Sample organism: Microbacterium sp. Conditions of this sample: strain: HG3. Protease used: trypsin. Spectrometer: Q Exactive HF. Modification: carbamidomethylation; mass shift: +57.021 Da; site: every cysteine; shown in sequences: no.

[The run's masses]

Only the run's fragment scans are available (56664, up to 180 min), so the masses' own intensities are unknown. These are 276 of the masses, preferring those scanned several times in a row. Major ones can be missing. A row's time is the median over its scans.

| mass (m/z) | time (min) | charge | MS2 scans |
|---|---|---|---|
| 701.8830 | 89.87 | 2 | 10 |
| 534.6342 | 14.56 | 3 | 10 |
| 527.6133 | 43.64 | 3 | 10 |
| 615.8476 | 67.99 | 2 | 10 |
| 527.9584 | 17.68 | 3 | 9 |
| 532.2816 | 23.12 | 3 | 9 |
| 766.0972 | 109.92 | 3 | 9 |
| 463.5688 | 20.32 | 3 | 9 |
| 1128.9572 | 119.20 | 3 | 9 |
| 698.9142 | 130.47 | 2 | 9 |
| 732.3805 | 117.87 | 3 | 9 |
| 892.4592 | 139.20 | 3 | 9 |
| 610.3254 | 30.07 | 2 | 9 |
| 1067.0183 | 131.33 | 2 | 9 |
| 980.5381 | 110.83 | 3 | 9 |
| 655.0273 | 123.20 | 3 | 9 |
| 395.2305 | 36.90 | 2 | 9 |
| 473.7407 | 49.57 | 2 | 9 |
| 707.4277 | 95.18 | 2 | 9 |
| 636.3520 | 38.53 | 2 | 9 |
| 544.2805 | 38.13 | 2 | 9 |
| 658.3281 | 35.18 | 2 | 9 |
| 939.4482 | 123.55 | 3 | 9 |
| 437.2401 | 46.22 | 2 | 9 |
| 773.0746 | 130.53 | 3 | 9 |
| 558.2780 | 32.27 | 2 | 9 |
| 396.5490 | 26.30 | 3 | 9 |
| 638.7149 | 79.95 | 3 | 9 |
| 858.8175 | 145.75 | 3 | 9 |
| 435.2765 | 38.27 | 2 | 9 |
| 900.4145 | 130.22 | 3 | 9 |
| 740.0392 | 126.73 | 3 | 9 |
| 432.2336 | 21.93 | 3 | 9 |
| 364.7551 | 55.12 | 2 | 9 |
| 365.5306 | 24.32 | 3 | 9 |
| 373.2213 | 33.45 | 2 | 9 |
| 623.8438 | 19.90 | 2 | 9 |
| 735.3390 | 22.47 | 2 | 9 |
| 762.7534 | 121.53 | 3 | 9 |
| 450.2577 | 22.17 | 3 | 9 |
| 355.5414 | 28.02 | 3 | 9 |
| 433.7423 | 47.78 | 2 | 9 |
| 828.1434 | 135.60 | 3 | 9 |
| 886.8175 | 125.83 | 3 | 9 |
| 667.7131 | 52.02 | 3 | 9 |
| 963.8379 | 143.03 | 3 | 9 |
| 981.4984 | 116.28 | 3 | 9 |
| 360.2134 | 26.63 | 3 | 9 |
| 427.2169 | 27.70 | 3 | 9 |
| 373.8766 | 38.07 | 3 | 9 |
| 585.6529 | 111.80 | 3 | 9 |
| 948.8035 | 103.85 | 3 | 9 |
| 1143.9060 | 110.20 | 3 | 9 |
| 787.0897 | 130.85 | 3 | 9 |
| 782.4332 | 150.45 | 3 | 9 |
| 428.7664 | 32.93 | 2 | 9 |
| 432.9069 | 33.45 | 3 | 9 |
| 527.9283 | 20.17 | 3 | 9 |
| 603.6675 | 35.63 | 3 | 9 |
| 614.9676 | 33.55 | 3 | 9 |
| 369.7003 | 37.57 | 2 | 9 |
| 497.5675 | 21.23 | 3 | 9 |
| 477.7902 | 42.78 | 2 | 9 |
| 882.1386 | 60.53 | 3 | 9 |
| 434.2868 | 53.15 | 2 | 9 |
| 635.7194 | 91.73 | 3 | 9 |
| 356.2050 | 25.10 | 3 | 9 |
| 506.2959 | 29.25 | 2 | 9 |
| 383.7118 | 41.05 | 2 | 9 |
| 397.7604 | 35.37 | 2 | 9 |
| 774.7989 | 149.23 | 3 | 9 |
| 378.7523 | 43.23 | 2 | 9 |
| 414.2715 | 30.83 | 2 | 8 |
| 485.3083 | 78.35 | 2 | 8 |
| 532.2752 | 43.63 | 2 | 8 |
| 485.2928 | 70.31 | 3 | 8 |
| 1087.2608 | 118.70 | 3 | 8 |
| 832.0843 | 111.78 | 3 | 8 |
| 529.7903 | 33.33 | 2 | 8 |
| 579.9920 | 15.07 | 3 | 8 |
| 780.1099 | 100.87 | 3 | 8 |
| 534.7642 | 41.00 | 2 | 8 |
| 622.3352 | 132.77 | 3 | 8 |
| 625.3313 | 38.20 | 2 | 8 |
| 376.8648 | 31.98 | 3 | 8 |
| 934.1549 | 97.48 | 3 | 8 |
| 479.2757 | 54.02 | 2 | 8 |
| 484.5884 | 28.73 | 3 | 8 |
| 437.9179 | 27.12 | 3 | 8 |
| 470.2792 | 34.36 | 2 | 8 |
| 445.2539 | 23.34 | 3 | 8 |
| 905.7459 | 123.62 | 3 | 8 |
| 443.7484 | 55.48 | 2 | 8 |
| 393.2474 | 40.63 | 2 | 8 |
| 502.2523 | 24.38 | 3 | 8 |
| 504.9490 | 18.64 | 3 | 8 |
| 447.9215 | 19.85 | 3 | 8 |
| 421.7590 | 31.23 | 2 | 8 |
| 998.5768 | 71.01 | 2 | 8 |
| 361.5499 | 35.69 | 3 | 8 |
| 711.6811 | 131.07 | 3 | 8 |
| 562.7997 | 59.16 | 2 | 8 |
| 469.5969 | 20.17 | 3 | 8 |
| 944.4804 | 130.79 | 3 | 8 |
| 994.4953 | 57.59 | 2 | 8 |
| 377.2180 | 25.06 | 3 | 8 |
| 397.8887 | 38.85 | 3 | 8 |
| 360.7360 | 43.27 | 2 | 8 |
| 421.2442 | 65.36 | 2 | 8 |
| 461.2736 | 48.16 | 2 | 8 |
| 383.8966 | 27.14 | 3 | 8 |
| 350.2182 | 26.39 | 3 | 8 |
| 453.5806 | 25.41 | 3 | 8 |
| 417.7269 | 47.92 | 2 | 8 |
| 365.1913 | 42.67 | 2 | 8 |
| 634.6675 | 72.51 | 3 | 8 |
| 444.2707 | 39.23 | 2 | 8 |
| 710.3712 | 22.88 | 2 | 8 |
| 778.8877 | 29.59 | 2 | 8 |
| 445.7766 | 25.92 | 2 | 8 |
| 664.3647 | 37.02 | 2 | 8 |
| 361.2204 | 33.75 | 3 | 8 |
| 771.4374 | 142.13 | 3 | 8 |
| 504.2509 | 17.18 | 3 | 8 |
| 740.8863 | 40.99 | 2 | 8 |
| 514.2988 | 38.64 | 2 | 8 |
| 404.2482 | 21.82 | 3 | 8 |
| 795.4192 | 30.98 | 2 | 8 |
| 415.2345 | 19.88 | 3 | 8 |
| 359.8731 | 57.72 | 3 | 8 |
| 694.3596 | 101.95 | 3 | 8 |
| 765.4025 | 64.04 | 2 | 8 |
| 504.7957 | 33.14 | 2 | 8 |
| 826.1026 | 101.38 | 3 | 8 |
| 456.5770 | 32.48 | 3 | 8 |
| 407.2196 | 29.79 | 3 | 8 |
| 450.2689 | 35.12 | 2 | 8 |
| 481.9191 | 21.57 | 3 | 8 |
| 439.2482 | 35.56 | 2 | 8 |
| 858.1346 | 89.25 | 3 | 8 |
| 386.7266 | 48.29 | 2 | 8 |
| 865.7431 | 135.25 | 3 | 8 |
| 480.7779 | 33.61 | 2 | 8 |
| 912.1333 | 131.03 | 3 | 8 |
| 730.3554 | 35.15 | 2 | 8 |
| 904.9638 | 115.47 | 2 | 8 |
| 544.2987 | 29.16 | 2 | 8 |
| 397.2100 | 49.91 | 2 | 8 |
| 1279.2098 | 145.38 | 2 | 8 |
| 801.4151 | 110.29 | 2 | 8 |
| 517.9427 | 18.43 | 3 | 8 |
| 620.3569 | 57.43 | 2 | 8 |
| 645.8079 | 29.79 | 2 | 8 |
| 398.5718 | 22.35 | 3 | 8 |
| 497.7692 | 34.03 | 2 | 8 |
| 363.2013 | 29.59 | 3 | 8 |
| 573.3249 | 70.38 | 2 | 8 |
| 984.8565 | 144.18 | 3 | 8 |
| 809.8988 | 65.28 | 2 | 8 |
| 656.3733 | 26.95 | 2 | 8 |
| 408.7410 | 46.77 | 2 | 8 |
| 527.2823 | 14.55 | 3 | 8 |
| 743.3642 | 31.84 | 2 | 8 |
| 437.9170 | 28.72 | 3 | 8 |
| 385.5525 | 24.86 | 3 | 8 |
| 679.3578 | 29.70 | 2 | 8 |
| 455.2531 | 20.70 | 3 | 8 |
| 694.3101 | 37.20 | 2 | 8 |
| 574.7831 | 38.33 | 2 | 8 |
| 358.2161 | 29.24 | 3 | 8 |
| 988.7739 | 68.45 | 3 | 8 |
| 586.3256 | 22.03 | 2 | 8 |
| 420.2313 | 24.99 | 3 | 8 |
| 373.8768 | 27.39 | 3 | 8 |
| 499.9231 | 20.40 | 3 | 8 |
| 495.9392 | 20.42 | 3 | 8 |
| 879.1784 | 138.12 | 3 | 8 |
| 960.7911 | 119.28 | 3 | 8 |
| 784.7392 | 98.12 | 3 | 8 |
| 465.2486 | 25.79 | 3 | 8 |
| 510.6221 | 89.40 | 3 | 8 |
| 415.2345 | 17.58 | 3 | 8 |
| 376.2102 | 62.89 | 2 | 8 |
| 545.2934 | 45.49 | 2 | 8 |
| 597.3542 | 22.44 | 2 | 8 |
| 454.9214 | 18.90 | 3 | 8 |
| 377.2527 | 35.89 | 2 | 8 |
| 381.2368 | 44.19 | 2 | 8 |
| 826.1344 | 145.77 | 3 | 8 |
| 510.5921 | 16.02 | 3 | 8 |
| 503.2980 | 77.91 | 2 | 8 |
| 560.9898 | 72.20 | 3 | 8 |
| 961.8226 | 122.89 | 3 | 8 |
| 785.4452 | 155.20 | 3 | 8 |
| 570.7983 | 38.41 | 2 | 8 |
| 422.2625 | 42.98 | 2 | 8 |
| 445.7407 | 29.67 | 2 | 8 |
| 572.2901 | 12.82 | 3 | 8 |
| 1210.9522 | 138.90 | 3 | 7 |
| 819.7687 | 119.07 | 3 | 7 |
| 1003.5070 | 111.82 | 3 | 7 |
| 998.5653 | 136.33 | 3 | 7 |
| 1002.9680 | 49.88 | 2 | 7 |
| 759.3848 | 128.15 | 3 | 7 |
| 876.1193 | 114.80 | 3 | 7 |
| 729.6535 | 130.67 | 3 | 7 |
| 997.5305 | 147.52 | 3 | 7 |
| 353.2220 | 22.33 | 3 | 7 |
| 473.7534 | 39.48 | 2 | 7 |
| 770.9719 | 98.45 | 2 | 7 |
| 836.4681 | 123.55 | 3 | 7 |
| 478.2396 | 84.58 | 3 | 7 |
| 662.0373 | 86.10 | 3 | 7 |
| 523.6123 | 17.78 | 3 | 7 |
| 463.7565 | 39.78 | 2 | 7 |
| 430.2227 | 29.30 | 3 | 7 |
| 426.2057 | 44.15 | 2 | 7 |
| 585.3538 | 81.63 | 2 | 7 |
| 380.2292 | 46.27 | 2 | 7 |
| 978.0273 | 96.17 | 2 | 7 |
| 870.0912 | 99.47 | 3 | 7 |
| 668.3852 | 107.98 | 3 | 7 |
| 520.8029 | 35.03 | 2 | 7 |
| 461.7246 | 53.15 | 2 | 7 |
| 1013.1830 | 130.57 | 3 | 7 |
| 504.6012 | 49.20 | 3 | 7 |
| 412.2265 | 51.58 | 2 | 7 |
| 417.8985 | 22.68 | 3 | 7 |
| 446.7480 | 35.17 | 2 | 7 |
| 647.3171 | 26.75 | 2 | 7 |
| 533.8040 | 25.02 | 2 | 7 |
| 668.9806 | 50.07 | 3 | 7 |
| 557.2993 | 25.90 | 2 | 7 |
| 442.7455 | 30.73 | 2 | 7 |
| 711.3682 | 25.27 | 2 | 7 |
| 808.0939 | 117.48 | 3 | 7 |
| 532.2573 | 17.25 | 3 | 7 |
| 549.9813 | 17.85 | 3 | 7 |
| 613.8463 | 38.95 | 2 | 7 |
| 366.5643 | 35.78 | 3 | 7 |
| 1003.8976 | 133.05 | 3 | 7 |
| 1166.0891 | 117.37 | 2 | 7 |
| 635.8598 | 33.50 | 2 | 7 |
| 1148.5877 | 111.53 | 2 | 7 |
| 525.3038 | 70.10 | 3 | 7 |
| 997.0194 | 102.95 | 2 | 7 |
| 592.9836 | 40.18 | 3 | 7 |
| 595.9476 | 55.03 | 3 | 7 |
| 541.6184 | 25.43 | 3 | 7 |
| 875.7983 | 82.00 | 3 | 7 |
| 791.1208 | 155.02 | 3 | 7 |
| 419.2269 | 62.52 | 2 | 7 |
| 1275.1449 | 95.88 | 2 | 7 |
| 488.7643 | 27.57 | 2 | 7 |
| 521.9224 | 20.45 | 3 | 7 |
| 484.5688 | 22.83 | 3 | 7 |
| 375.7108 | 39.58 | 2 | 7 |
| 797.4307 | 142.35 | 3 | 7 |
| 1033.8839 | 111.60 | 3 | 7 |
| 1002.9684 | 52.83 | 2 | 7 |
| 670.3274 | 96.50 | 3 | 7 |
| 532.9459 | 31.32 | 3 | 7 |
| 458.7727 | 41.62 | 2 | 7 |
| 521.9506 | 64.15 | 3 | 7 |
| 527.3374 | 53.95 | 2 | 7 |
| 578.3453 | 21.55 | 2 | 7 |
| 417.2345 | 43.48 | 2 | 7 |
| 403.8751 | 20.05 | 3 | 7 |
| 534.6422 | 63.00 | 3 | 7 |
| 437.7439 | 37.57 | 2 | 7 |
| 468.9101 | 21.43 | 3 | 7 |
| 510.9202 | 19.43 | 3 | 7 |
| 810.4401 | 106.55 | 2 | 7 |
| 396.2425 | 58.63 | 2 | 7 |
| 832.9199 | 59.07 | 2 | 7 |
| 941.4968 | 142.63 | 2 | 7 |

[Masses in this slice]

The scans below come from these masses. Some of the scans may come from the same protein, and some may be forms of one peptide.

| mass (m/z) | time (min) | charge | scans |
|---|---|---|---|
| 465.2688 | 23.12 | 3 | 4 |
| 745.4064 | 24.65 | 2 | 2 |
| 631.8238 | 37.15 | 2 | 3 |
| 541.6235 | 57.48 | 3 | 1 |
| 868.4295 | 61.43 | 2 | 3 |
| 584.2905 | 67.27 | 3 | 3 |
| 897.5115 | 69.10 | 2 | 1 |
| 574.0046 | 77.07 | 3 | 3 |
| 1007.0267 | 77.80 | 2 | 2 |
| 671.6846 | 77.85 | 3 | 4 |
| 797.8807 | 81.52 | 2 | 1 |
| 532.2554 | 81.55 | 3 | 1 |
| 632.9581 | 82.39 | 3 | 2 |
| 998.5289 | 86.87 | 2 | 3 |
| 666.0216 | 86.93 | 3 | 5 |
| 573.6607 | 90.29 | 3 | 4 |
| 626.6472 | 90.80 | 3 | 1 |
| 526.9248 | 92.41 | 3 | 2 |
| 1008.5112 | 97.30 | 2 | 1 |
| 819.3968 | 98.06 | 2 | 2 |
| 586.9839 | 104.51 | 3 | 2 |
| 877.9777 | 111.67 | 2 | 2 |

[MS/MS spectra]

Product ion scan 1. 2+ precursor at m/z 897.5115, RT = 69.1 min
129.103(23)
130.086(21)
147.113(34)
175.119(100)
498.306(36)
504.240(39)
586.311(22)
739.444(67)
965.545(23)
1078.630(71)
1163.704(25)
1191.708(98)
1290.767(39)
What each peak is: 147.113 -> y(1) +K; 504.240 -> y(4) +NNE; 498.306 -> b(4); 739.444 -> b(7) +LGA; 965.545 -> b(9) +PE; 1078.630 -> b(10) +I; 1191.708 -> b(11) +I; 1290.767 -> b(12) +V; 129.103 -> y(1)-H2O; 130.086 -> y(1)-NH3
ID: RLIDLGAPEIIVNNEK (90%)
Protein: DNA-directed RNA polymerase subunit beta' (rpoC, A0AAJ5VCT3, Microbacterium maritypicum)

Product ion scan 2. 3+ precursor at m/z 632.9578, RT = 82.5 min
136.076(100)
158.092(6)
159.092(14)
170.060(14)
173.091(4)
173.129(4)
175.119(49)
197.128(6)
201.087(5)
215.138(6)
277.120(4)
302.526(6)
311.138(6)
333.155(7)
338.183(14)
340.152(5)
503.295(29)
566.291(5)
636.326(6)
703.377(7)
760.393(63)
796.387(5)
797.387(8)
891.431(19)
What each peak is: 175.119 -> y(1) +R; 503.295 -> y(4) +SIQ; 703.377 -> y(6) +AE; 760.393 -> y(7) +G; 891.431 -> y(8) +M; 333.155 -> b(3) +FGQ; 158.092 -> y(1)-NH3; 173.091 -> internal EA-CO; 201.087 -> internal EA; 277.120 -> internal FE; 311.138 -> internal YF; 136.076 -> imm(Y)
ID: FGQYFEAYMGAESIQR (90%)
Protein: DNA-directed RNA polymerase subunit beta' (rpoC, A0AAJ5VCT3, Microbacterium maritypicum)

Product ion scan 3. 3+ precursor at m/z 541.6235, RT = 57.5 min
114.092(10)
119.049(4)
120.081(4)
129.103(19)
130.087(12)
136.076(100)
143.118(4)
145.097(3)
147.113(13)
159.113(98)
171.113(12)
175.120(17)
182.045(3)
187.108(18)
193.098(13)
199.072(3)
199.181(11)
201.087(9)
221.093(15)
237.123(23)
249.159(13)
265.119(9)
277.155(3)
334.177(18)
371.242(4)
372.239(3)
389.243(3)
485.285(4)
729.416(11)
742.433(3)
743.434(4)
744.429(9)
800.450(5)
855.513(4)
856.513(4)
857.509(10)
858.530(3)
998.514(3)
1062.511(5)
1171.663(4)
What each peak is: 147.113 -> y(1) +K; 389.243 -> y(3) +LE; 729.416 -> y(6) +PKD; 800.450 -> y(7) +A; 1062.511 -> y(9) +DM(ox); 171.113 -> b(2) +LG; 334.177 -> b(3) +Y; 129.103 -> y(1)-H2O; 130.087 -> y(1)-NH3; 998.514 -> y(9)-CH4SO; 143.118 -> a(2); 136.076 -> imm(Y)
ID: LGYLLDM(ox)APKDLEK at M+1 (99%)
Protein: DNA-directed RNA polymerase subunit beta' (rpoC, A0AAJ5VCT3, Microbacterium maritypicum)

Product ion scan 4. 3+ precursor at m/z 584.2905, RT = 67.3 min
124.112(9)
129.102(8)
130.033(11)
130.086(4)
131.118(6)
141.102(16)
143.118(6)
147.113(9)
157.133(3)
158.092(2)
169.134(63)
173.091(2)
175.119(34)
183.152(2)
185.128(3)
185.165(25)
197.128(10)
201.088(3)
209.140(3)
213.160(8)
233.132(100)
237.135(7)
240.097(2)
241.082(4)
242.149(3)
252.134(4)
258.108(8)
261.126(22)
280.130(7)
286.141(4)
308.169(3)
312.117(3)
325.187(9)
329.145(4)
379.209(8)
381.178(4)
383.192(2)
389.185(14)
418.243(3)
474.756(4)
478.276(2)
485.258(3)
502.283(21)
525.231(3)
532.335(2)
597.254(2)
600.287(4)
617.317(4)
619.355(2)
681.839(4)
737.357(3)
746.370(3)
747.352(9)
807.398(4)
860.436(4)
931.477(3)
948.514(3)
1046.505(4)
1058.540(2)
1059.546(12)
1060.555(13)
What each peak is: 175.119 -> y(1) +R; 502.283 -> y(4) +NGR; 617.317 -> y(5) +D; 948.514 -> y(8) +ALF; 474.756 -> y(8)^2+; 681.839 -> y(12)^2+; 261.126 -> b(2) +M(ox)L; 389.185 -> b(3) +Q; 158.092 -> y(1)-NH3; 485.258 -> y(4)-NH3; 600.287 -> y(5)-NH3; 746.370 -> y(6)-H2O; 747.352 -> y(6)-NH3; 860.436 -> y(7)-NH3; 931.477 -> y(8)-NH3; 1046.505 -> y(9)-NH3; 737.357 -> y(13)-NH3^2+; 197.128 -> b(2)-CH4SO; 325.187 -> b(3)-CH4SO; 233.132 -> a(2); 157.133 -> internal AL-CO; 173.091 -> internal EA-CO; 185.128 -> internal AL; 201.088 -> internal EA; 240.097 -> internal QE-H2O; 242.149 -> internal LQ; 258.108 -> internal QE; 286.141 -> internal AVD; 329.145 -> internal QEA
ID: M(ox)LQEAVDALFDNGRR (90%)
Protein: DNA-directed RNA polymerase subunit beta' (rpoC, A0AAJ5VCT3, Microbacterium maritypicum)

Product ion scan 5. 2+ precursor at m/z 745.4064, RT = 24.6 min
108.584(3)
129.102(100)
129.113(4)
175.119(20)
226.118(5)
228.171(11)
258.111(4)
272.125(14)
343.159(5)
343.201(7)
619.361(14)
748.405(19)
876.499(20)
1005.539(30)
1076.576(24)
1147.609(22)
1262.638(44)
What each peak is: 175.119 -> y(1) +R; 619.361 -> y(5); 748.405 -> y(6) +E; 876.499 -> y(7) +K; 1005.539 -> y(8) +E; 1076.576 -> y(9) +A; 1147.609 -> y(10) +A; 1262.638 -> y(11) +D; 228.171 -> b(2) +VK; 343.201 -> b(3) +D; 258.111 -> internal DAA; 272.125 -> internal AAE; 129.113 -> imm(R)
ID: VKDAAEKEMSLIR (99%)
Protein: DNA-directed RNA polymerase subunit beta' (rpoC, A0AAJ5VCT3, Microbacterium maritypicum)

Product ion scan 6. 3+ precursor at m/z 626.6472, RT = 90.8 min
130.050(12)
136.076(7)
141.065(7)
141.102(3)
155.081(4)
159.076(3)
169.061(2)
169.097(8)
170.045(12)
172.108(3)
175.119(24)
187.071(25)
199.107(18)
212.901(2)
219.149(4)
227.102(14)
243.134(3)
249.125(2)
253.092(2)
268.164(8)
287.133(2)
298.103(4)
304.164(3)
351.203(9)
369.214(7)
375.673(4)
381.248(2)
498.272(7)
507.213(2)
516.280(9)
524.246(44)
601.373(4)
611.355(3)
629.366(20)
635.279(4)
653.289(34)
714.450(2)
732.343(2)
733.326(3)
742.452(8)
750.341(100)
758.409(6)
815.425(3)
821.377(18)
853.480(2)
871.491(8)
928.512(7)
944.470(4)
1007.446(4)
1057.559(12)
What each peak is: 175.119 -> y(1) +R; 304.164 -> y(2) +E; 524.246 -> y(4) +GY; 653.289 -> y(5) +E; 750.341 -> y(6) +P; 375.673 -> y(6)^2+; 821.377 -> y(7) +A; 1007.446 -> y(9) +GE; 268.164 -> b(3) +IPG; 381.248 -> b(4) +L; 629.366 -> b(6) +TF; 742.452 -> b(7) +L; 871.491 -> b(8) +E; 928.512 -> b(9) +G; 1057.559 -> b(10) +E; 287.133 -> y(2)-NH3; 507.213 -> y(4)-NH3; 635.279 -> y(5)-H2O; 611.355 -> b(6)-H2O; 853.480 -> b(8)-H2O; 601.373 -> a(6); 714.450 -> a(7); 141.102 -> internal AP-CO; 155.081 -> internal PG; 159.076 -> internal EG-CO; 169.061 -> internal EG-H2O; 169.097 -> internal AP; 187.071 -> internal EG; 199.107 -> internal PE-CO; 227.102 -> internal PE; 243.134 -> internal LE; 249.125 -> internal TF; 369.214 -> internal PGLT; 516.280 -> internal PGLTF; 136.076 -> imm(Y)
ID: IPGLTFLEGEAPEGYER (99%)
Protein: DNA-directed RNA polymerase subunit beta' (rpoC, A0AAJ5VCT3, Microbacterium maritypicum)

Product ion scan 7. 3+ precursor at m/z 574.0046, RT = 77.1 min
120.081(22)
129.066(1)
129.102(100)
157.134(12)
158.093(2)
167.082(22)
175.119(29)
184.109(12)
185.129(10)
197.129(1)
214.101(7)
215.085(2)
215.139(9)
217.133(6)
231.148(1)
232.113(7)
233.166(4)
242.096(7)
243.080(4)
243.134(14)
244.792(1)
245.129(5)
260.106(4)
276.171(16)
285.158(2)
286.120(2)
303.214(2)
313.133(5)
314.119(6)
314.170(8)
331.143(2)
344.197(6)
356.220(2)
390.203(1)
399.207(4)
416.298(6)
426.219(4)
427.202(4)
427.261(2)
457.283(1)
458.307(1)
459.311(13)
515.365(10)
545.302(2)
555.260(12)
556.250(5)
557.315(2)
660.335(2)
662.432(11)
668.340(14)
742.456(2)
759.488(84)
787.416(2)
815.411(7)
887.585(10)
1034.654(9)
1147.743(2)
What each peak is: 175.119 -> y(1) +R; 303.214 -> y(2) +K; 416.298 -> y(3) +I; 515.365 -> y(4) +V; 662.432 -> y(5) +F; 759.488 -> y(6) +P; 887.585 -> y(7) +K; 1034.654 -> y(8) +F; 1147.743 -> y(9) +L; 260.106 -> b(2) +QM; 331.143 -> b(3) +A; 158.093 -> y(1)-NH3; 742.456 -> y(6)-NH3; 242.096 -> b(2)-H2O; 243.080 -> b(2)-NH3; 313.133 -> b(3)-H2O; 314.119 -> b(3)-NH3; 426.219 -> b(4)-H2O; 427.202 -> b(4)-NH3; 555.260 -> b(5)-H2O; 556.250 -> b(5)-NH3; 668.340 -> b(6)-H2O; 815.411 -> b(7)-H2O; 232.113 -> a(2); 157.134 -> internal AL-CO; 185.129 -> internal AL; 215.139 -> internal LE-CO; 217.133 -> internal PF-CO; 243.134 -> internal LE; 245.129 -> internal PF; 276.171 -> internal FK; 314.170 -> internal ALE; 344.197 -> internal PFV; 356.220 -> internal LEL; 390.203 -> internal ELF; 457.283 -> internal PFVI; 120.081 -> imm(F)
ID: QMALELFKPFVIKR (99%)
Protein: DNA-directed RNA polymerase subunit beta' (rpoC, A0AAJ5VCT3, Microbacterium maritypicum)

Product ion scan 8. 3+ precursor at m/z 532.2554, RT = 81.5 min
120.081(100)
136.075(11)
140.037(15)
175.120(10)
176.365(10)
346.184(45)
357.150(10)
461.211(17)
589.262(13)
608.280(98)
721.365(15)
Against scan 4, the neutral mass is about 156.11 Da lighter. Recurring here: that scan's y(1). Moved by the same mass: scan 4's y(4) to 346.184 (y(3) here), y(5) to 461.211 (y(4) here).
What each peak is: 175.120 -> y(1) +R; 346.184 -> y(3) +NG; 461.211 -> y(4) +D; 608.280 -> y(5) +F; 721.365 -> y(6) +L; 589.262 -> b(5); 120.081 -> imm(F)
ID: M(ox)LQEAVDALFDNGR (90%)
Protein: DNA-directed RNA polymerase subunit beta' (rpoC, A0AAJ5VCT3, Microbacterium maritypicum)

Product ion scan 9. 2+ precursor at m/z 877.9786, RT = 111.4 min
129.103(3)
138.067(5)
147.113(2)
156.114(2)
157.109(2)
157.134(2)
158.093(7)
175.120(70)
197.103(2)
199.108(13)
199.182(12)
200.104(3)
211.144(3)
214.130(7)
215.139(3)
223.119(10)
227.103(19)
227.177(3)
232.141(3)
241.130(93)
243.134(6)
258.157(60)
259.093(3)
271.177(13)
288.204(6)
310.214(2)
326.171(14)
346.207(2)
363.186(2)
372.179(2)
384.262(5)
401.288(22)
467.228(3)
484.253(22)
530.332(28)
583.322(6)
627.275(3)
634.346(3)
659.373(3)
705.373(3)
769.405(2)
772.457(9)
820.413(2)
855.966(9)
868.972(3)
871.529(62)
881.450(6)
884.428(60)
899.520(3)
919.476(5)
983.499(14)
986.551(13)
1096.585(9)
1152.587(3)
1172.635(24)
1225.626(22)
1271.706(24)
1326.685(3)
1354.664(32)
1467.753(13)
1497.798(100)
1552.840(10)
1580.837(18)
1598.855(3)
What each peak is: 175.120 -> y(1) +R; 288.204 -> y(2) +I; 401.288 -> y(3) +I; 530.332 -> y(4) +E; 659.373 -> y(5) +E; 772.457 -> y(6) +L; 871.529 -> y(7) +V; 986.551 -> y(8) +D; 1172.635 -> y(9) +W; 1271.706 -> y(10) +V; 1497.798 -> y(12) +PE; 258.157 -> b(2) +TR; 484.253 -> b(4) +PE; 583.322 -> b(5) +V; 769.405 -> b(6) +W; 884.428 -> b(7) +D; 983.499 -> b(8) +V; 1096.585 -> b(9) +L; 1225.626 -> b(10) +E; 1354.664 -> b(11) +E; 1467.753 -> b(12) +I; 1580.837 -> b(13) +I; 157.109 -> y(1)-H2O; 158.093 -> y(1)-NH3; 271.177 -> y(2)-NH3; 384.262 -> y(3)-NH3; 241.130 -> b(2)-NH3; 467.228 -> b(4)-NH3; 1552.840 -> a(13); 868.972 -> parent-H2O^2+; 199.108 -> internal PE-CO; 199.182 -> internal II-CO; 215.139 -> internal LE-CO; 227.103 -> internal PE; 227.177 -> internal II; 243.134 -> internal LE; 259.093 -> internal EE; 326.171 -> internal PEV; 372.179 -> internal LEE; 627.275 -> internal PEVWD
ID: TRPEVWDVLEEIIR (99%)
Protein: DNA-directed RNA polymerase subunit beta' (rpoC, A0AAJ5VCT3, Microbacterium maritypicum)

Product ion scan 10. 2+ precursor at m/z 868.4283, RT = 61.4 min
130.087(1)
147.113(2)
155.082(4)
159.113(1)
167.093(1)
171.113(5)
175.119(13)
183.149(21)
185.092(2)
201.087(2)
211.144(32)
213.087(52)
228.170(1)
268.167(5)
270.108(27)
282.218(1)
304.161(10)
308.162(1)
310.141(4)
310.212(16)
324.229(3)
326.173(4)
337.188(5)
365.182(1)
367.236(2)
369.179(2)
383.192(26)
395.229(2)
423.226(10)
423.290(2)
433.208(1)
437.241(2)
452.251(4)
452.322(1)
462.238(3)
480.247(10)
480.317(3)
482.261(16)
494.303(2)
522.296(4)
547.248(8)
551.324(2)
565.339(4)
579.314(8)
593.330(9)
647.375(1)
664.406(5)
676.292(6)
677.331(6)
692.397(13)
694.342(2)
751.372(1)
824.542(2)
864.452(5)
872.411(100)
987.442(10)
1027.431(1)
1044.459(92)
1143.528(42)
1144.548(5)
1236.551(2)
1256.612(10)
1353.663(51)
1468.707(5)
What each peak is: 175.119 -> y(1) +R; 304.161 -> y(2) +E; 433.208 -> y(3) +E; 547.248 -> y(4) +N; 676.292 -> y(5) +E; 872.411 -> y(7) +PV; 987.442 -> y(8) +D; 1044.459 -> y(9) +G; 1143.528 -> y(10) +V; 1256.612 -> y(11) +L; 1353.663 -> y(12) +P; 677.331 -> y(12)^2+; 1468.707 -> y(13) +D; 171.113 -> b(2) +LG; 268.167 -> b(3) +P; 383.192 -> b(4) +D; 480.247 -> b(5) +P; 593.330 -> b(6) +L; 692.397 -> b(7) +V; 864.452 -> b(9) +GD; 1027.431 -> y(9)-NH3; 365.182 -> b(4)-H2O; 462.238 -> b(5)-H2O; 452.251 -> a(5); 664.406 -> a(7); 155.082 -> internal GP; 183.149 -> internal PL-CO; 185.092 -> internal PD-CO; 211.144 -> internal PL; 213.087 -> internal PD; 270.108 -> internal GPD; 310.141 -> internal PDP; 310.212 -> internal PLV; 326.173 -> internal DPL; 367.236 -> internal PLVG; 369.179 -> internal VGDP; 423.226 -> internal PDPL; 482.261 -> internal PLVGD; 522.296 -> internal PDPLV; 579.314 -> internal PDPLVG
ID: LGPDPLVGDPVENEER (99%)
Protein: DNA-(apurinic or apyrimidinic site) lyase (MLI01_08400, A0A4Y4B2F1, Microbacterium maritypicum)

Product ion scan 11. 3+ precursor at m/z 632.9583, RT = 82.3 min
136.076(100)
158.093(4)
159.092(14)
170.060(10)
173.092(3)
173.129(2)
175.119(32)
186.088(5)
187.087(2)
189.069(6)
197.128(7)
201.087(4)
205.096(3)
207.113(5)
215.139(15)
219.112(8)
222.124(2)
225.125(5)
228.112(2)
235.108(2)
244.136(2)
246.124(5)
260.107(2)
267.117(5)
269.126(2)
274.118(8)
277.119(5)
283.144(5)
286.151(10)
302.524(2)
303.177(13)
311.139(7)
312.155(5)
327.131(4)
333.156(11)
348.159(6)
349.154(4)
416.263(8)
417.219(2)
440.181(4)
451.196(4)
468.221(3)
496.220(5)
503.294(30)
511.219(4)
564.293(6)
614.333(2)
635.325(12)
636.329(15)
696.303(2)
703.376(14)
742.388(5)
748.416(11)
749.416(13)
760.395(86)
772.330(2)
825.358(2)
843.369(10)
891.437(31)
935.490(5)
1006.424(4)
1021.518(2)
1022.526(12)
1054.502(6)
Same precursor as scan 2 and at about the same time. The peaks in common include scan 2's b(3), y(1), y(4), y(6), y(7) and y(8).
What each peak is: 175.119 -> y(1) +R; 303.177 -> y(2) +Q; 416.263 -> y(3) +I; 503.294 -> y(4) +S; 703.376 -> y(6) +AE; 760.395 -> y(7) +G; 891.437 -> y(8) +M; 1054.502 -> y(9) +Y; 205.096 -> b(2) +FG; 333.156 -> b(3) +Q; 496.220 -> b(4) +Y; 772.330 -> b(6) +FE; 843.369 -> b(7) +A; 1006.424 -> b(8) +Y; 158.093 -> y(1)-NH3; 286.151 -> y(2)-NH3; 742.388 -> y(7)-H2O; 187.087 -> b(2)-H2O; 825.358 -> b(7)-H2O; 468.221 -> a(4); 173.092 -> internal EA-CO; 186.088 -> internal GQ; 189.069 -> internal MG; 201.087 -> internal EA; 207.113 -> internal AY-CO; 235.108 -> internal AY; 260.107 -> internal MGA; 277.119 -> internal FE; 283.144 -> internal YF-CO; 311.139 -> internal YF; 440.181 -> internal YFE; 511.219 -> internal YFEA; 136.076 -> imm(Y)
ID: FGQYFEAYMGAESIQR (99%)
Protein: DNA-directed RNA polymerase subunit beta' (rpoC, A0AAJ5VCT3, Microbacterium maritypicum)

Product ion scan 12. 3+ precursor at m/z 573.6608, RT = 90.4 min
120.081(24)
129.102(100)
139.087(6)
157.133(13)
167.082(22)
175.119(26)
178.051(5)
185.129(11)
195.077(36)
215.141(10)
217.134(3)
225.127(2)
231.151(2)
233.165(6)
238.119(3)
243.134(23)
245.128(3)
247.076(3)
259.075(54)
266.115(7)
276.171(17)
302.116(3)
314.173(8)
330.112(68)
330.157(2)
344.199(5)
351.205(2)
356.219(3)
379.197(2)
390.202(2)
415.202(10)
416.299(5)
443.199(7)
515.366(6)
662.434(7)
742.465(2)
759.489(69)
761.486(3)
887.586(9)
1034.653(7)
Relative to scan 7, this peptide measures about 1.03 Da lighter. Recurring here: that scan's y(1), y(3), y(4), y(5), y(6), y(7) and y(8). Moved by the same mass: that scan's b(2) to 259.075, b(3) to 330.112.
What each peak is: 175.119 -> y(1) +R; 416.299 -> y(3) +IK; 515.366 -> y(4) +V; 662.434 -> y(5) +F; 759.489 -> y(6) +P; 887.586 -> y(7) +K; 1034.653 -> y(8) +F; 259.075 -> b(2) +(pyro)-QM(ox); 330.112 -> b(3) +A; 443.199 -> b(4) +L; 742.465 -> y(6)-NH3; 195.077 -> b(2)-CH4SO; 266.115 -> b(3)-CH4SO; 379.197 -> b(4)-CH4SO; 302.116 -> a(3); 415.202 -> a(4); 157.133 -> internal AL-CO; 185.129 -> internal AL; 215.141 -> internal LE-CO; 217.134 -> internal PF-CO; 243.134 -> internal LE; 245.128 -> internal PF; 276.171 -> internal FK; 314.173 -> internal ALE; 344.199 -> internal PFV; 356.219 -> internal LEL; 390.202 -> internal ELF; 120.081 -> imm(F)
ID: (pyro)-QM(ox)ALELFKPFVIKR (99%)
Protein: DNA-directed RNA polymerase subunit beta' (rpoC, A0AAJ5VCT3, Microbacterium maritypicum)

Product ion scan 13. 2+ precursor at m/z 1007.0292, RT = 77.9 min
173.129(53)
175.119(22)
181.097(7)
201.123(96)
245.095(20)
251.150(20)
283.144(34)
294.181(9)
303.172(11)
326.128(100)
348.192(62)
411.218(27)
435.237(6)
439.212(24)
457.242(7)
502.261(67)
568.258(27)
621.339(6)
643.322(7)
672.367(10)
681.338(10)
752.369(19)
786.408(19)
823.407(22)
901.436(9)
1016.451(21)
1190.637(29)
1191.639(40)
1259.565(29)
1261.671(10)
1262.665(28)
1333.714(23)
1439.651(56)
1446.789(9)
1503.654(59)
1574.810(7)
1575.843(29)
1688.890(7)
What each peak is: 294.181 -> y(2) +FK; 457.242 -> y(3) +Y; 643.322 -> y(4) +W; 1190.637 -> y(9); 1261.671 -> y(10) +A; 326.128 -> b(3) +MGH; 439.212 -> b(4) +I; 568.258 -> b(5) +E; 681.338 -> b(6) +L; 752.369 -> b(7) +A; 823.407 -> b(8) +A; 411.218 -> a(4); 435.237 -> internal PVTH; 1191.639 -> y(9) isotope
ID: MGHIELAAPVTHIWYFK (99%)
Protein: DNA-directed RNA polymerase subunit beta' (rpoC, A0AAJ5VCT3, Microbacterium maritypicum)
Probable second peptide in the scan: TVFYPM(ox)GWDDNGLPTER (2+, m/z 1007.46): 175.119 -> y(1); 201.123 -> b(2); 348.192 -> b(3); 502.261 -> y(4); 672.367 -> y(6); 786.408 -> y(7); 901.436 -> y(8); 1259.565 -> y(11); 1503.654 -> y(13)

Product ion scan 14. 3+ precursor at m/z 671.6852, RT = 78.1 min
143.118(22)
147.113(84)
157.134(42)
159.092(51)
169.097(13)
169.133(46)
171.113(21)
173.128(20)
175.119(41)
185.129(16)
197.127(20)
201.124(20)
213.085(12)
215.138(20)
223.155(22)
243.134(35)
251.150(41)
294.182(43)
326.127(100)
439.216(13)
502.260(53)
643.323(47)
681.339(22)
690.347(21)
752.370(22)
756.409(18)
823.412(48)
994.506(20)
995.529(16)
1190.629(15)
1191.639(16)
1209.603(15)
Same neutral mass as scan 13, in a different charge state and at about the same time. The peaks in common include scan 13's b(3), b(4), b(6), b(7), b(8), y(2), y(4) and y(9).
What each peak is: 147.113 -> y(1) +K; 294.182 -> y(2) +F; 643.323 -> y(4) +WY; 756.409 -> y(5) +I; 994.506 -> y(7) +TH; 1190.629 -> y(9) +PV; 326.127 -> b(3) +MGH; 439.216 -> b(4) +I; 681.339 -> b(6) +EL; 752.370 -> b(7) +A; 823.412 -> b(8) +A; 157.134 -> internal LA-CO; 169.097 -> internal AP; 169.133 -> internal PV-CO; 173.128 -> internal VT-CO; 185.129 -> internal LA; 197.127 -> internal PV; 201.124 -> internal VT; 215.138 -> internal IE-CO; 223.155 -> internal HI-CO; 243.134 -> internal IE; 251.150 -> internal HI; 159.092 -> imm(W); 1191.639 -> y(9) isotope
ID: MGHIELAAPVTHIWYFK (99%)
Protein: DNA-directed RNA polymerase subunit beta' (rpoC, A0AAJ5VCT3, Microbacterium maritypicum)

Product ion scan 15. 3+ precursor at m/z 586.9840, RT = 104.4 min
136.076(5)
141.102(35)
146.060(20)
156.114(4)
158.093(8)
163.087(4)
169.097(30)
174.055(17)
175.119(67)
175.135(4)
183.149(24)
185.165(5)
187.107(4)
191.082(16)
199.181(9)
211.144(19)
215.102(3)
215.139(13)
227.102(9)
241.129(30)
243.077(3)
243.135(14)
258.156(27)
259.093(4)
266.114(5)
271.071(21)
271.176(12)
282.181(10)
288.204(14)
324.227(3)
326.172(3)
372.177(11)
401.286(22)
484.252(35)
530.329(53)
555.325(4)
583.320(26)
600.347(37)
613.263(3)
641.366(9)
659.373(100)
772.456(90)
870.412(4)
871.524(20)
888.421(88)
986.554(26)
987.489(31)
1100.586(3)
Relative to scan 9, the neutral mass is about 3.99 Da heavier. Shared peaks include that scan's y(1), y(2), y(3), y(4), y(5), y(6), y(7) and y(8). Shifted by that mass: scan 9's b(7) to 888.421, b(8) to 987.489.
What each peak is: 175.119 -> y(1) +R; 288.204 -> y(2) +I; 401.286 -> y(3) +I; 530.329 -> y(4) +E; 659.373 -> y(5) +E; 772.456 -> y(6) +L; 871.524 -> y(7) +V; 986.554 -> y(8) +D; 258.156 -> b(2) +TR; 484.252 -> b(4) +PE; 583.320 -> b(5) +V; 888.421 -> b(7) +W(kyn)D; 987.489 -> b(8) +V; 158.093 -> y(1)-NH3; 271.176 -> y(2)-NH3; 641.366 -> y(5)-H2O; 241.129 -> b(2)-NH3; 870.412 -> b(7)-H2O; 555.325 -> a(5); 187.107 -> internal DV-CO; 215.102 -> internal DV; 215.139 -> internal LE-CO; 227.102 -> internal PE; 243.135 -> internal LE; 259.093 -> internal EE; 326.172 -> internal PEV; 372.177 -> internal LEE
ID: TRPEVW(kyn)DVLEEIIR (90%)
Protein: DNA-directed RNA polymerase subunit beta' (rpoC, A0AAJ5VCT3, Microbacterium maritypicum)

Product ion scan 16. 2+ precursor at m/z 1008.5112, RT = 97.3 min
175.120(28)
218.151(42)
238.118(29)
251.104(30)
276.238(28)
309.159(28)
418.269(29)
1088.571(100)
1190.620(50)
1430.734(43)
What each peak is: 218.151 -> y(2) +AK; 418.269 -> y(4) +TV; 1088.571 -> y(10); 1430.734 -> y(13) +LQT; 238.118 -> b(3)-H2O; 309.159 -> b(4)-H2O
ID: GPTACVLQTPEEMLATVAK (60%); or anything else (40%)
Protein: DNA-(apurinic or apyrimidinic site) lyase (MLI01_08400, A0A4Y4B2F1, Microbacterium maritypicum), if the peptide is right

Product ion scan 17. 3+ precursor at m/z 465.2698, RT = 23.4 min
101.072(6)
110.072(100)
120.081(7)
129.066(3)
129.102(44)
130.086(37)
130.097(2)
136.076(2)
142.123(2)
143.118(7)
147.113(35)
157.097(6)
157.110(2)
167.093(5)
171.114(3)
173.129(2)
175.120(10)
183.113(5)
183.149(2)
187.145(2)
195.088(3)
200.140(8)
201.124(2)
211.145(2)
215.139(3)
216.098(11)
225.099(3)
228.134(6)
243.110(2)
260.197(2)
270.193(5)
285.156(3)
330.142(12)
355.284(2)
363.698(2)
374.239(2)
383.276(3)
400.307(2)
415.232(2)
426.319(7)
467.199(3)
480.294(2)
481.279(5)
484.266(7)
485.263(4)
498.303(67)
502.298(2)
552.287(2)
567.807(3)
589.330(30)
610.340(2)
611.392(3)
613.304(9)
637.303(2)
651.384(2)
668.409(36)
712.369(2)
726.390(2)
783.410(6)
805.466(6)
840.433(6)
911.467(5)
What each peak is: 147.113 -> y(1) +K; 260.197 -> y(2) +I; 374.239 -> y(3) +N; 502.298 -> y(4) +Q; 589.330 -> y(5) +S; 726.390 -> y(6) +H; 363.698 -> y(6)^2+; 783.410 -> y(7) +G; 270.193 -> b(2) +RL; 383.276 -> b(3) +I; 498.303 -> b(4) +D; 611.392 -> b(5) +L; 668.409 -> b(6) +G; 805.466 -> b(7) +H; 567.807 -> b(10)^2+ +SQN; 129.102 -> y(1)-H2O; 130.086 -> y(1)-NH3; 610.340 -> y(11)-H2O^2+; 480.294 -> b(4)-H2O; 481.279 -> b(4)-NH3; 651.384 -> b(6)-NH3; 355.284 -> a(3); 143.118 -> internal LG-CO; 167.093 -> internal GH-CO; 171.114 -> internal LG; 195.088 -> internal GH; 200.140 -> internal NI-CO; 216.098 -> internal SQ; 225.099 -> internal HS; 228.134 -> internal NI; 243.110 -> internal QN; 330.142 -> internal SQN; 467.199 -> internal HSQN; 101.072 -> imm(Q); 110.072 -> imm(H)
ID: RLIDLGHSQNIK (99%)
Protein: DNA-directed RNA polymerase subunit beta' (rpoC, A0AAJ5VCT3, Microbacterium maritypicum)
Probable second peptide in the scan: VGVQVAGAVETAHR (3+, m/z 465.25): 157.097 -> b(2); 175.120 -> y(1); 484.266 -> y(4); 613.304 -> y(5); 712.369 -> y(6); 840.433 -> y(8); 911.467 -> y(9)

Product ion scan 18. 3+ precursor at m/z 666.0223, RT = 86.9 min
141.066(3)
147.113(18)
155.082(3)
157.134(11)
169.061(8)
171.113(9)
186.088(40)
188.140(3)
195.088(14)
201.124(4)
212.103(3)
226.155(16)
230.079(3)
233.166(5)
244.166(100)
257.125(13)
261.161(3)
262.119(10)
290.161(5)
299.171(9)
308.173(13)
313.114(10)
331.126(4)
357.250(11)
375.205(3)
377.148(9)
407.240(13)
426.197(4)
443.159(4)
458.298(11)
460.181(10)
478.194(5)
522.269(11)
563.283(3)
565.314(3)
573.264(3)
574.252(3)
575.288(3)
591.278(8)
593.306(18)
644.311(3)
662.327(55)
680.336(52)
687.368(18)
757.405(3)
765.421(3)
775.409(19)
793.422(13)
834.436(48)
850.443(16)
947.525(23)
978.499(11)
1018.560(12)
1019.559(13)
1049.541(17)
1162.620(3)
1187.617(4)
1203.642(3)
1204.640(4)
What each peak is: 147.113 -> y(1) +K; 244.166 -> y(2) +P; 357.250 -> y(3) +L; 458.298 -> y(4) +T; 687.368 -> y(6) +ND; 834.436 -> y(7) +F; 947.525 -> y(8) +I; 1018.560 -> y(9) +A; 1203.642 -> y(11) +GQ; 195.088 -> b(2) +HG; 308.173 -> b(3) +L; 407.240 -> b(4) +V; 522.269 -> b(5) +D; 593.306 -> b(6) +A; 680.336 -> b(7) +S; 793.422 -> b(8) +L; 850.443 -> b(9) +G; 978.499 -> b(10) +Q; 1049.541 -> b(11) +A; 1162.620 -> b(12) +I; 226.155 -> y(2)-H2O; 290.161 -> b(3)-H2O; 575.288 -> b(6)-H2O; 662.327 -> b(7)-H2O; 775.409 -> b(8)-H2O; 565.314 -> a(6); 765.421 -> a(8); 171.113 -> internal GL; 186.088 -> internal GQ; 201.124 -> internal SL; 230.079 -> internal ND; 233.166 -> internal IF-CO; 257.125 -> internal GQA; 261.161 -> internal IF; 262.119 -> internal FN; 299.171 -> internal LGQ; 313.114 -> internal NDT-H2O; 331.126 -> internal NDT; 375.205 -> internal IFN; 377.148 -> internal FND; 478.194 -> internal FNDT; 1019.559 -> y(9) isotope; 1204.640 -> y(11) isotope
ID: HGLVDASLGQAIFNDTLPK (99%)
Protein: DNA-directed RNA polymerase subunit beta' (rpoC, A0AAJ5VCT3, Microbacterium maritypicum)

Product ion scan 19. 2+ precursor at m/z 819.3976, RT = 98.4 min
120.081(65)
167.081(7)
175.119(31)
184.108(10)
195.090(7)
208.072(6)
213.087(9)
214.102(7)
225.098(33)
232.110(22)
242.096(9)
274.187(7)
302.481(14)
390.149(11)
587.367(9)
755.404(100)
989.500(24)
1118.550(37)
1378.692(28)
What each peak is: 175.119 -> y(1) +R; 587.367 -> y(4) +LWL; 989.500 -> y(8); 1118.550 -> y(9) +E; 1378.692 -> y(11) +FL; 242.096 -> b(2)-H2O; 390.149 -> b(3)-NH3; 232.110 -> a(2); 120.081 -> imm(F)
ID: QMFLETEGDLWLR (90%)
Protein: DNA-(apurinic or apyrimidinic site) lyase (MLI01_08400, A0A4Y4B2F1, Microbacterium maritypicum)

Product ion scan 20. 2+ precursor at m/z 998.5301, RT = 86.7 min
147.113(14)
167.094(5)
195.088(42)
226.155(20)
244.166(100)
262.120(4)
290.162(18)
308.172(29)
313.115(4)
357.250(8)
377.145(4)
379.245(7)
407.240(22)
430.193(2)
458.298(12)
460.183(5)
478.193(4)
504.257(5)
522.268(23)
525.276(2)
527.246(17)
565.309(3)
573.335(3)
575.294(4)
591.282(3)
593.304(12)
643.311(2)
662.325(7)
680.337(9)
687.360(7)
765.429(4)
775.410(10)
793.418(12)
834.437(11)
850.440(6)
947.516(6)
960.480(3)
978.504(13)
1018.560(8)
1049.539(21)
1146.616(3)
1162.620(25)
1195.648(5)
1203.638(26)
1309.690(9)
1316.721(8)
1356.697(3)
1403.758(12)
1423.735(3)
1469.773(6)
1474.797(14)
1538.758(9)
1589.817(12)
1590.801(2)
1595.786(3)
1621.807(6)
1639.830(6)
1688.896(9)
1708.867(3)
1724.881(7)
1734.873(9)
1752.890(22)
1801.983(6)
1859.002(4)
Same neutral mass as scan 18, in a different charge state and at about the same time. The peaks in common include that scan's y(2), y(3), y(4), y(6), y(7), y(8), y(9) and y(11).
What each peak is: 147.113 -> y(1) +K; 244.166 -> y(2) +P; 357.250 -> y(3) +L; 458.298 -> y(4) +T; 687.360 -> y(6) +ND; 834.437 -> y(7) +F; 947.516 -> y(8) +I; 1018.560 -> y(9) +A; 1146.616 -> y(10) +Q; 1203.638 -> y(11) +G; 1316.721 -> y(12) +L; 1403.758 -> y(13) +S; 1474.797 -> y(14) +A; 1589.817 -> y(15) +D; 1688.896 -> y(16) +V; 1801.983 -> y(17) +L; 1859.002 -> y(18) +G; 195.088 -> b(2) +HG; 308.172 -> b(3) +L; 407.240 -> b(4) +V; 522.268 -> b(5) +D; 593.304 -> b(6) +A; 680.337 -> b(7) +S; 793.418 -> b(8) +L; 850.440 -> b(9) +G; 978.504 -> b(10) +Q; 1049.539 -> b(11) +A; 525.276 -> b(11)^2+; 1162.620 -> b(12) +I; 1309.690 -> b(13) +F; 1423.735 -> b(14) +N; 1538.758 -> b(15) +D; 1752.890 -> b(17) +TL; 226.155 -> y(2)-H2O; 290.162 -> b(3)-H2O; 504.257 -> b(5)-H2O; 575.294 -> b(6)-H2O; 662.325 -> b(7)-H2O; 775.410 -> b(8)-H2O; 960.480 -> b(10)-H2O; 1621.807 -> b(16)-H2O; 1734.873 -> b(17)-H2O; 167.094 -> a(2); 379.245 -> a(4); 565.309 -> a(6); 765.429 -> a(8); 262.120 -> internal FN; 377.145 -> internal FND; 478.193 -> internal FNDT
ID: HGLVDASLGQAIFNDTLPK (99%)
Protein: DNA-directed RNA polymerase subunit beta' (rpoC, A0AAJ5VCT3, Microbacterium maritypicum)

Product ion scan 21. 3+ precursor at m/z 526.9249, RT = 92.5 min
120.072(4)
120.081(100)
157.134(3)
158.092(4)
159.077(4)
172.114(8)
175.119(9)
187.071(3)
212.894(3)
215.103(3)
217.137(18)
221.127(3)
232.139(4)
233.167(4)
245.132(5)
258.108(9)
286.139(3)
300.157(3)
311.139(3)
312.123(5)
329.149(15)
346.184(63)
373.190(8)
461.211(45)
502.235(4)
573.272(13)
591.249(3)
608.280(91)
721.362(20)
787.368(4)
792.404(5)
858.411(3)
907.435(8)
Against scan 8, the neutral mass is about 15.99 Da lighter. Recurring here: scan 8's y(1), y(3), y(4), y(5) and y(6). Shifted by that mass: scan 8's b(5) to 573.272.
What each peak is: 175.119 -> y(1) +R; 232.139 -> y(2) +G; 346.184 -> y(3) +N; 461.211 -> y(4) +D; 608.280 -> y(5) +F; 721.362 -> y(6) +L; 792.404 -> y(7) +A; 907.435 -> y(8) +D; 245.132 -> b(2) +ML; 373.190 -> b(3) +Q; 502.235 -> b(4) +E; 573.272 -> b(5) +A; 787.368 -> b(7) +VD; 858.411 -> b(8) +A; 158.092 -> y(1)-NH3; 591.249 -> y(5)-NH3; 217.137 -> a(2); 159.077 -> internal DA-CO; 187.071 -> internal DA; 215.103 -> internal VD; 258.108 -> internal QE; 286.139 -> internal AVD; 300.157 -> internal EAV; 329.149 -> internal QEA; 120.081 -> imm(F)
ID: MLQEAVDALFDNGR (99%)
Protein: DNA-directed RNA polymerase subunit beta' (rpoC, A0AAJ5VCT3, Microbacterium maritypicum)

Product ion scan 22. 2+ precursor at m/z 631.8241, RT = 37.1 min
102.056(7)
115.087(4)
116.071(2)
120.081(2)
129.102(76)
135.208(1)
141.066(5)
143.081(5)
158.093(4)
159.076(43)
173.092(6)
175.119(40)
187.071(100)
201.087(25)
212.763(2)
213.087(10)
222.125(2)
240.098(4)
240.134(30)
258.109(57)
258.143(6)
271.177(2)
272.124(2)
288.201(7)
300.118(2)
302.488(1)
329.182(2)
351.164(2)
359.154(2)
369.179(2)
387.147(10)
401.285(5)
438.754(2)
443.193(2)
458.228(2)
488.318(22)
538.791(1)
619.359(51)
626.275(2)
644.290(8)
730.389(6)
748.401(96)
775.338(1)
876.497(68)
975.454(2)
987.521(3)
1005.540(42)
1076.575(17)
Compared with scan 5, this peptide measures about 227.16 Da lighter. Recurring here: that scan's y(1), y(5), y(6), y(7), y(8) and y(9).
What each peak is: 175.119 -> y(1) +R; 288.201 -> y(2) +I; 401.285 -> y(3) +L; 488.318 -> y(4) +S; 619.359 -> y(5) +M; 748.401 -> y(6) +E; 876.497 -> y(7) +K; 438.754 -> y(7)^2+; 1005.540 -> y(8) +E; 1076.575 -> y(9) +A; 538.791 -> y(9)^2+; 187.071 -> b(2) +DA; 258.109 -> b(3) +A; 387.147 -> b(4) +E; 644.290 -> b(6) +KE; 775.338 -> b(7) +M; 975.454 -> b(9) +SL; 158.093 -> y(1)-NH3; 271.177 -> y(2)-NH3; 730.389 -> y(6)-H2O; 987.521 -> y(8)-H2O; 240.098 -> b(3)-H2O; 626.275 -> b(6)-H2O; 159.076 -> a(2); 359.154 -> a(4); 115.087 -> internal AA-CO; 143.081 -> internal AA; 173.092 -> internal AE-CO; 201.087 -> internal AE; 240.134 -> internal EK-H2O; 258.143 -> internal EK; 272.124 -> internal AAE; 329.182 -> internal AEK; 102.056 -> imm(E)
ID: DAAEKEMSLIR (99%)
Protein: DNA-directed RNA polymerase subunit beta' (rpoC, A0AAJ5VCT3, Microbacterium maritypicum)

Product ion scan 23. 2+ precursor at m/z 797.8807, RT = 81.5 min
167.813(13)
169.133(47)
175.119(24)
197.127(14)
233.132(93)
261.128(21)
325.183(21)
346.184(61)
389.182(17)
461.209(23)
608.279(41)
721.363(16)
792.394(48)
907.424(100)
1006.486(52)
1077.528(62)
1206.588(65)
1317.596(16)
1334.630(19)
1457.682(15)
Same neutral mass as scan 8, in a different charge state and at about the same time. Recurring here: scan 8's y(1), y(3), y(4), y(5) and y(6).
What each peak is: 175.119 -> y(1) +R; 346.184 -> y(3) +NG; 461.209 -> y(4) +D; 608.279 -> y(5) +F; 721.363 -> y(6) +L; 792.394 -> y(7) +A; 907.424 -> y(8) +D; 1006.486 -> y(9) +V; 1077.528 -> y(10) +A; 1206.588 -> y(11) +E; 1334.630 -> y(12) +Q; 261.128 -> b(2) +M(ox)L; 389.182 -> b(3) +Q; 1317.596 -> y(12)-NH3; 197.127 -> b(2)-CH4SO; 325.183 -> b(3)-CH4SO; 233.132 -> a(2)
ID: M(ox)LQEAVDALFDNGR (99%)
Protein: DNA-directed RNA polymerase subunit beta' (rpoC, A0AAJ5VCT3, Microbacterium maritypicum)

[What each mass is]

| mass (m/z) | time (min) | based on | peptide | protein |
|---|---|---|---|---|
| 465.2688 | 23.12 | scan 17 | RLIDLGHSQNIK | rpoC |
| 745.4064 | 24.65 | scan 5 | VKDAAEKEMSLIR | rpoC |
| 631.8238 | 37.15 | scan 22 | DAAEKEMSLIR | rpoC |
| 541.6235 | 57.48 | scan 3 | LGYLLDM(ox)APKDLEK at M+1 | rpoC |
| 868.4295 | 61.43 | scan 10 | LGPDPLVGDPVENEER | DNA-(apurinic or apyrimidinic site) lyase (A0A4Y4B2F1) |
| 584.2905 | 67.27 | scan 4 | M(ox)LQEAVDALFDNGRR | rpoC |
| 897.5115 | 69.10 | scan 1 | RLIDLGAPEIIVNNEK | rpoC |
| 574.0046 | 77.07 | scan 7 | QMALELFKPFVIKR | rpoC |
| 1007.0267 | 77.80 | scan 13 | MGHIELAAPVTHIWYFK | rpoC |
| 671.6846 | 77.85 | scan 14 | MGHIELAAPVTHIWYFK | rpoC |
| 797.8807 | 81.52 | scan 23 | M(ox)LQEAVDALFDNGR | rpoC |
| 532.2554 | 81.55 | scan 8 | M(ox)LQEAVDALFDNGR | rpoC |
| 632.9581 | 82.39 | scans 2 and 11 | FGQYFEAYMGAESIQR | rpoC |
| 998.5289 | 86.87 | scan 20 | HGLVDASLGQAIFNDTLPK | rpoC |
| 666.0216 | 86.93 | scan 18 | HGLVDASLGQAIFNDTLPK | rpoC |
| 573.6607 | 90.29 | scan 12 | (pyro)-QM(ox)ALELFKPFVIKR | rpoC |
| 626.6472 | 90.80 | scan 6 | IPGLTFLEGEAPEGYER | rpoC |
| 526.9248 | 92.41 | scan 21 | MLQEAVDALFDNGR | rpoC |
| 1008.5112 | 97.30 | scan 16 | GPTACVLQTPEEMLATVAK (uncertain) | DNA-(apurinic or apyrimidinic site) lyase (A0A4Y4B2F1), if the peptide is right |
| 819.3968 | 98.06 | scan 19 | QMFLETEGDLWLR | DNA-(apurinic or apyrimidinic site) lyase (A0A4Y4B2F1) |
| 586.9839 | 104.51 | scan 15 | TRPEVW(kyn)DVLEEIIR | rpoC |
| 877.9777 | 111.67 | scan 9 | TRPEVWDVLEEIIR | rpoC |

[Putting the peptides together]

- Scans 1, 2, 3, 4, 5, 6, 7, 8, 9, 11, 12, 13, 14, 15, 17, 18, 20, 21, 22 and 23: 13 peptides of DNA-directed RNA polymerase subunit beta' (rpoC, A0AAJ5VCT3, Microbacterium maritypicum). These scans cover residues 92-108, 114-127, 197-209, 248-263, 356-371, 373-387, 446-470, 479-492 and 627-662 of its 1291 residues.
- Scans 10 and 19: 2 peptides of DNA-(apurinic or apyrimidinic site) lyase (MLI01_08400, A0A4Y4B2F1, Microbacterium maritypicum). These scans cover residues 53-65 and 187-202 of its 332 residues. Scan 16 may belong here too.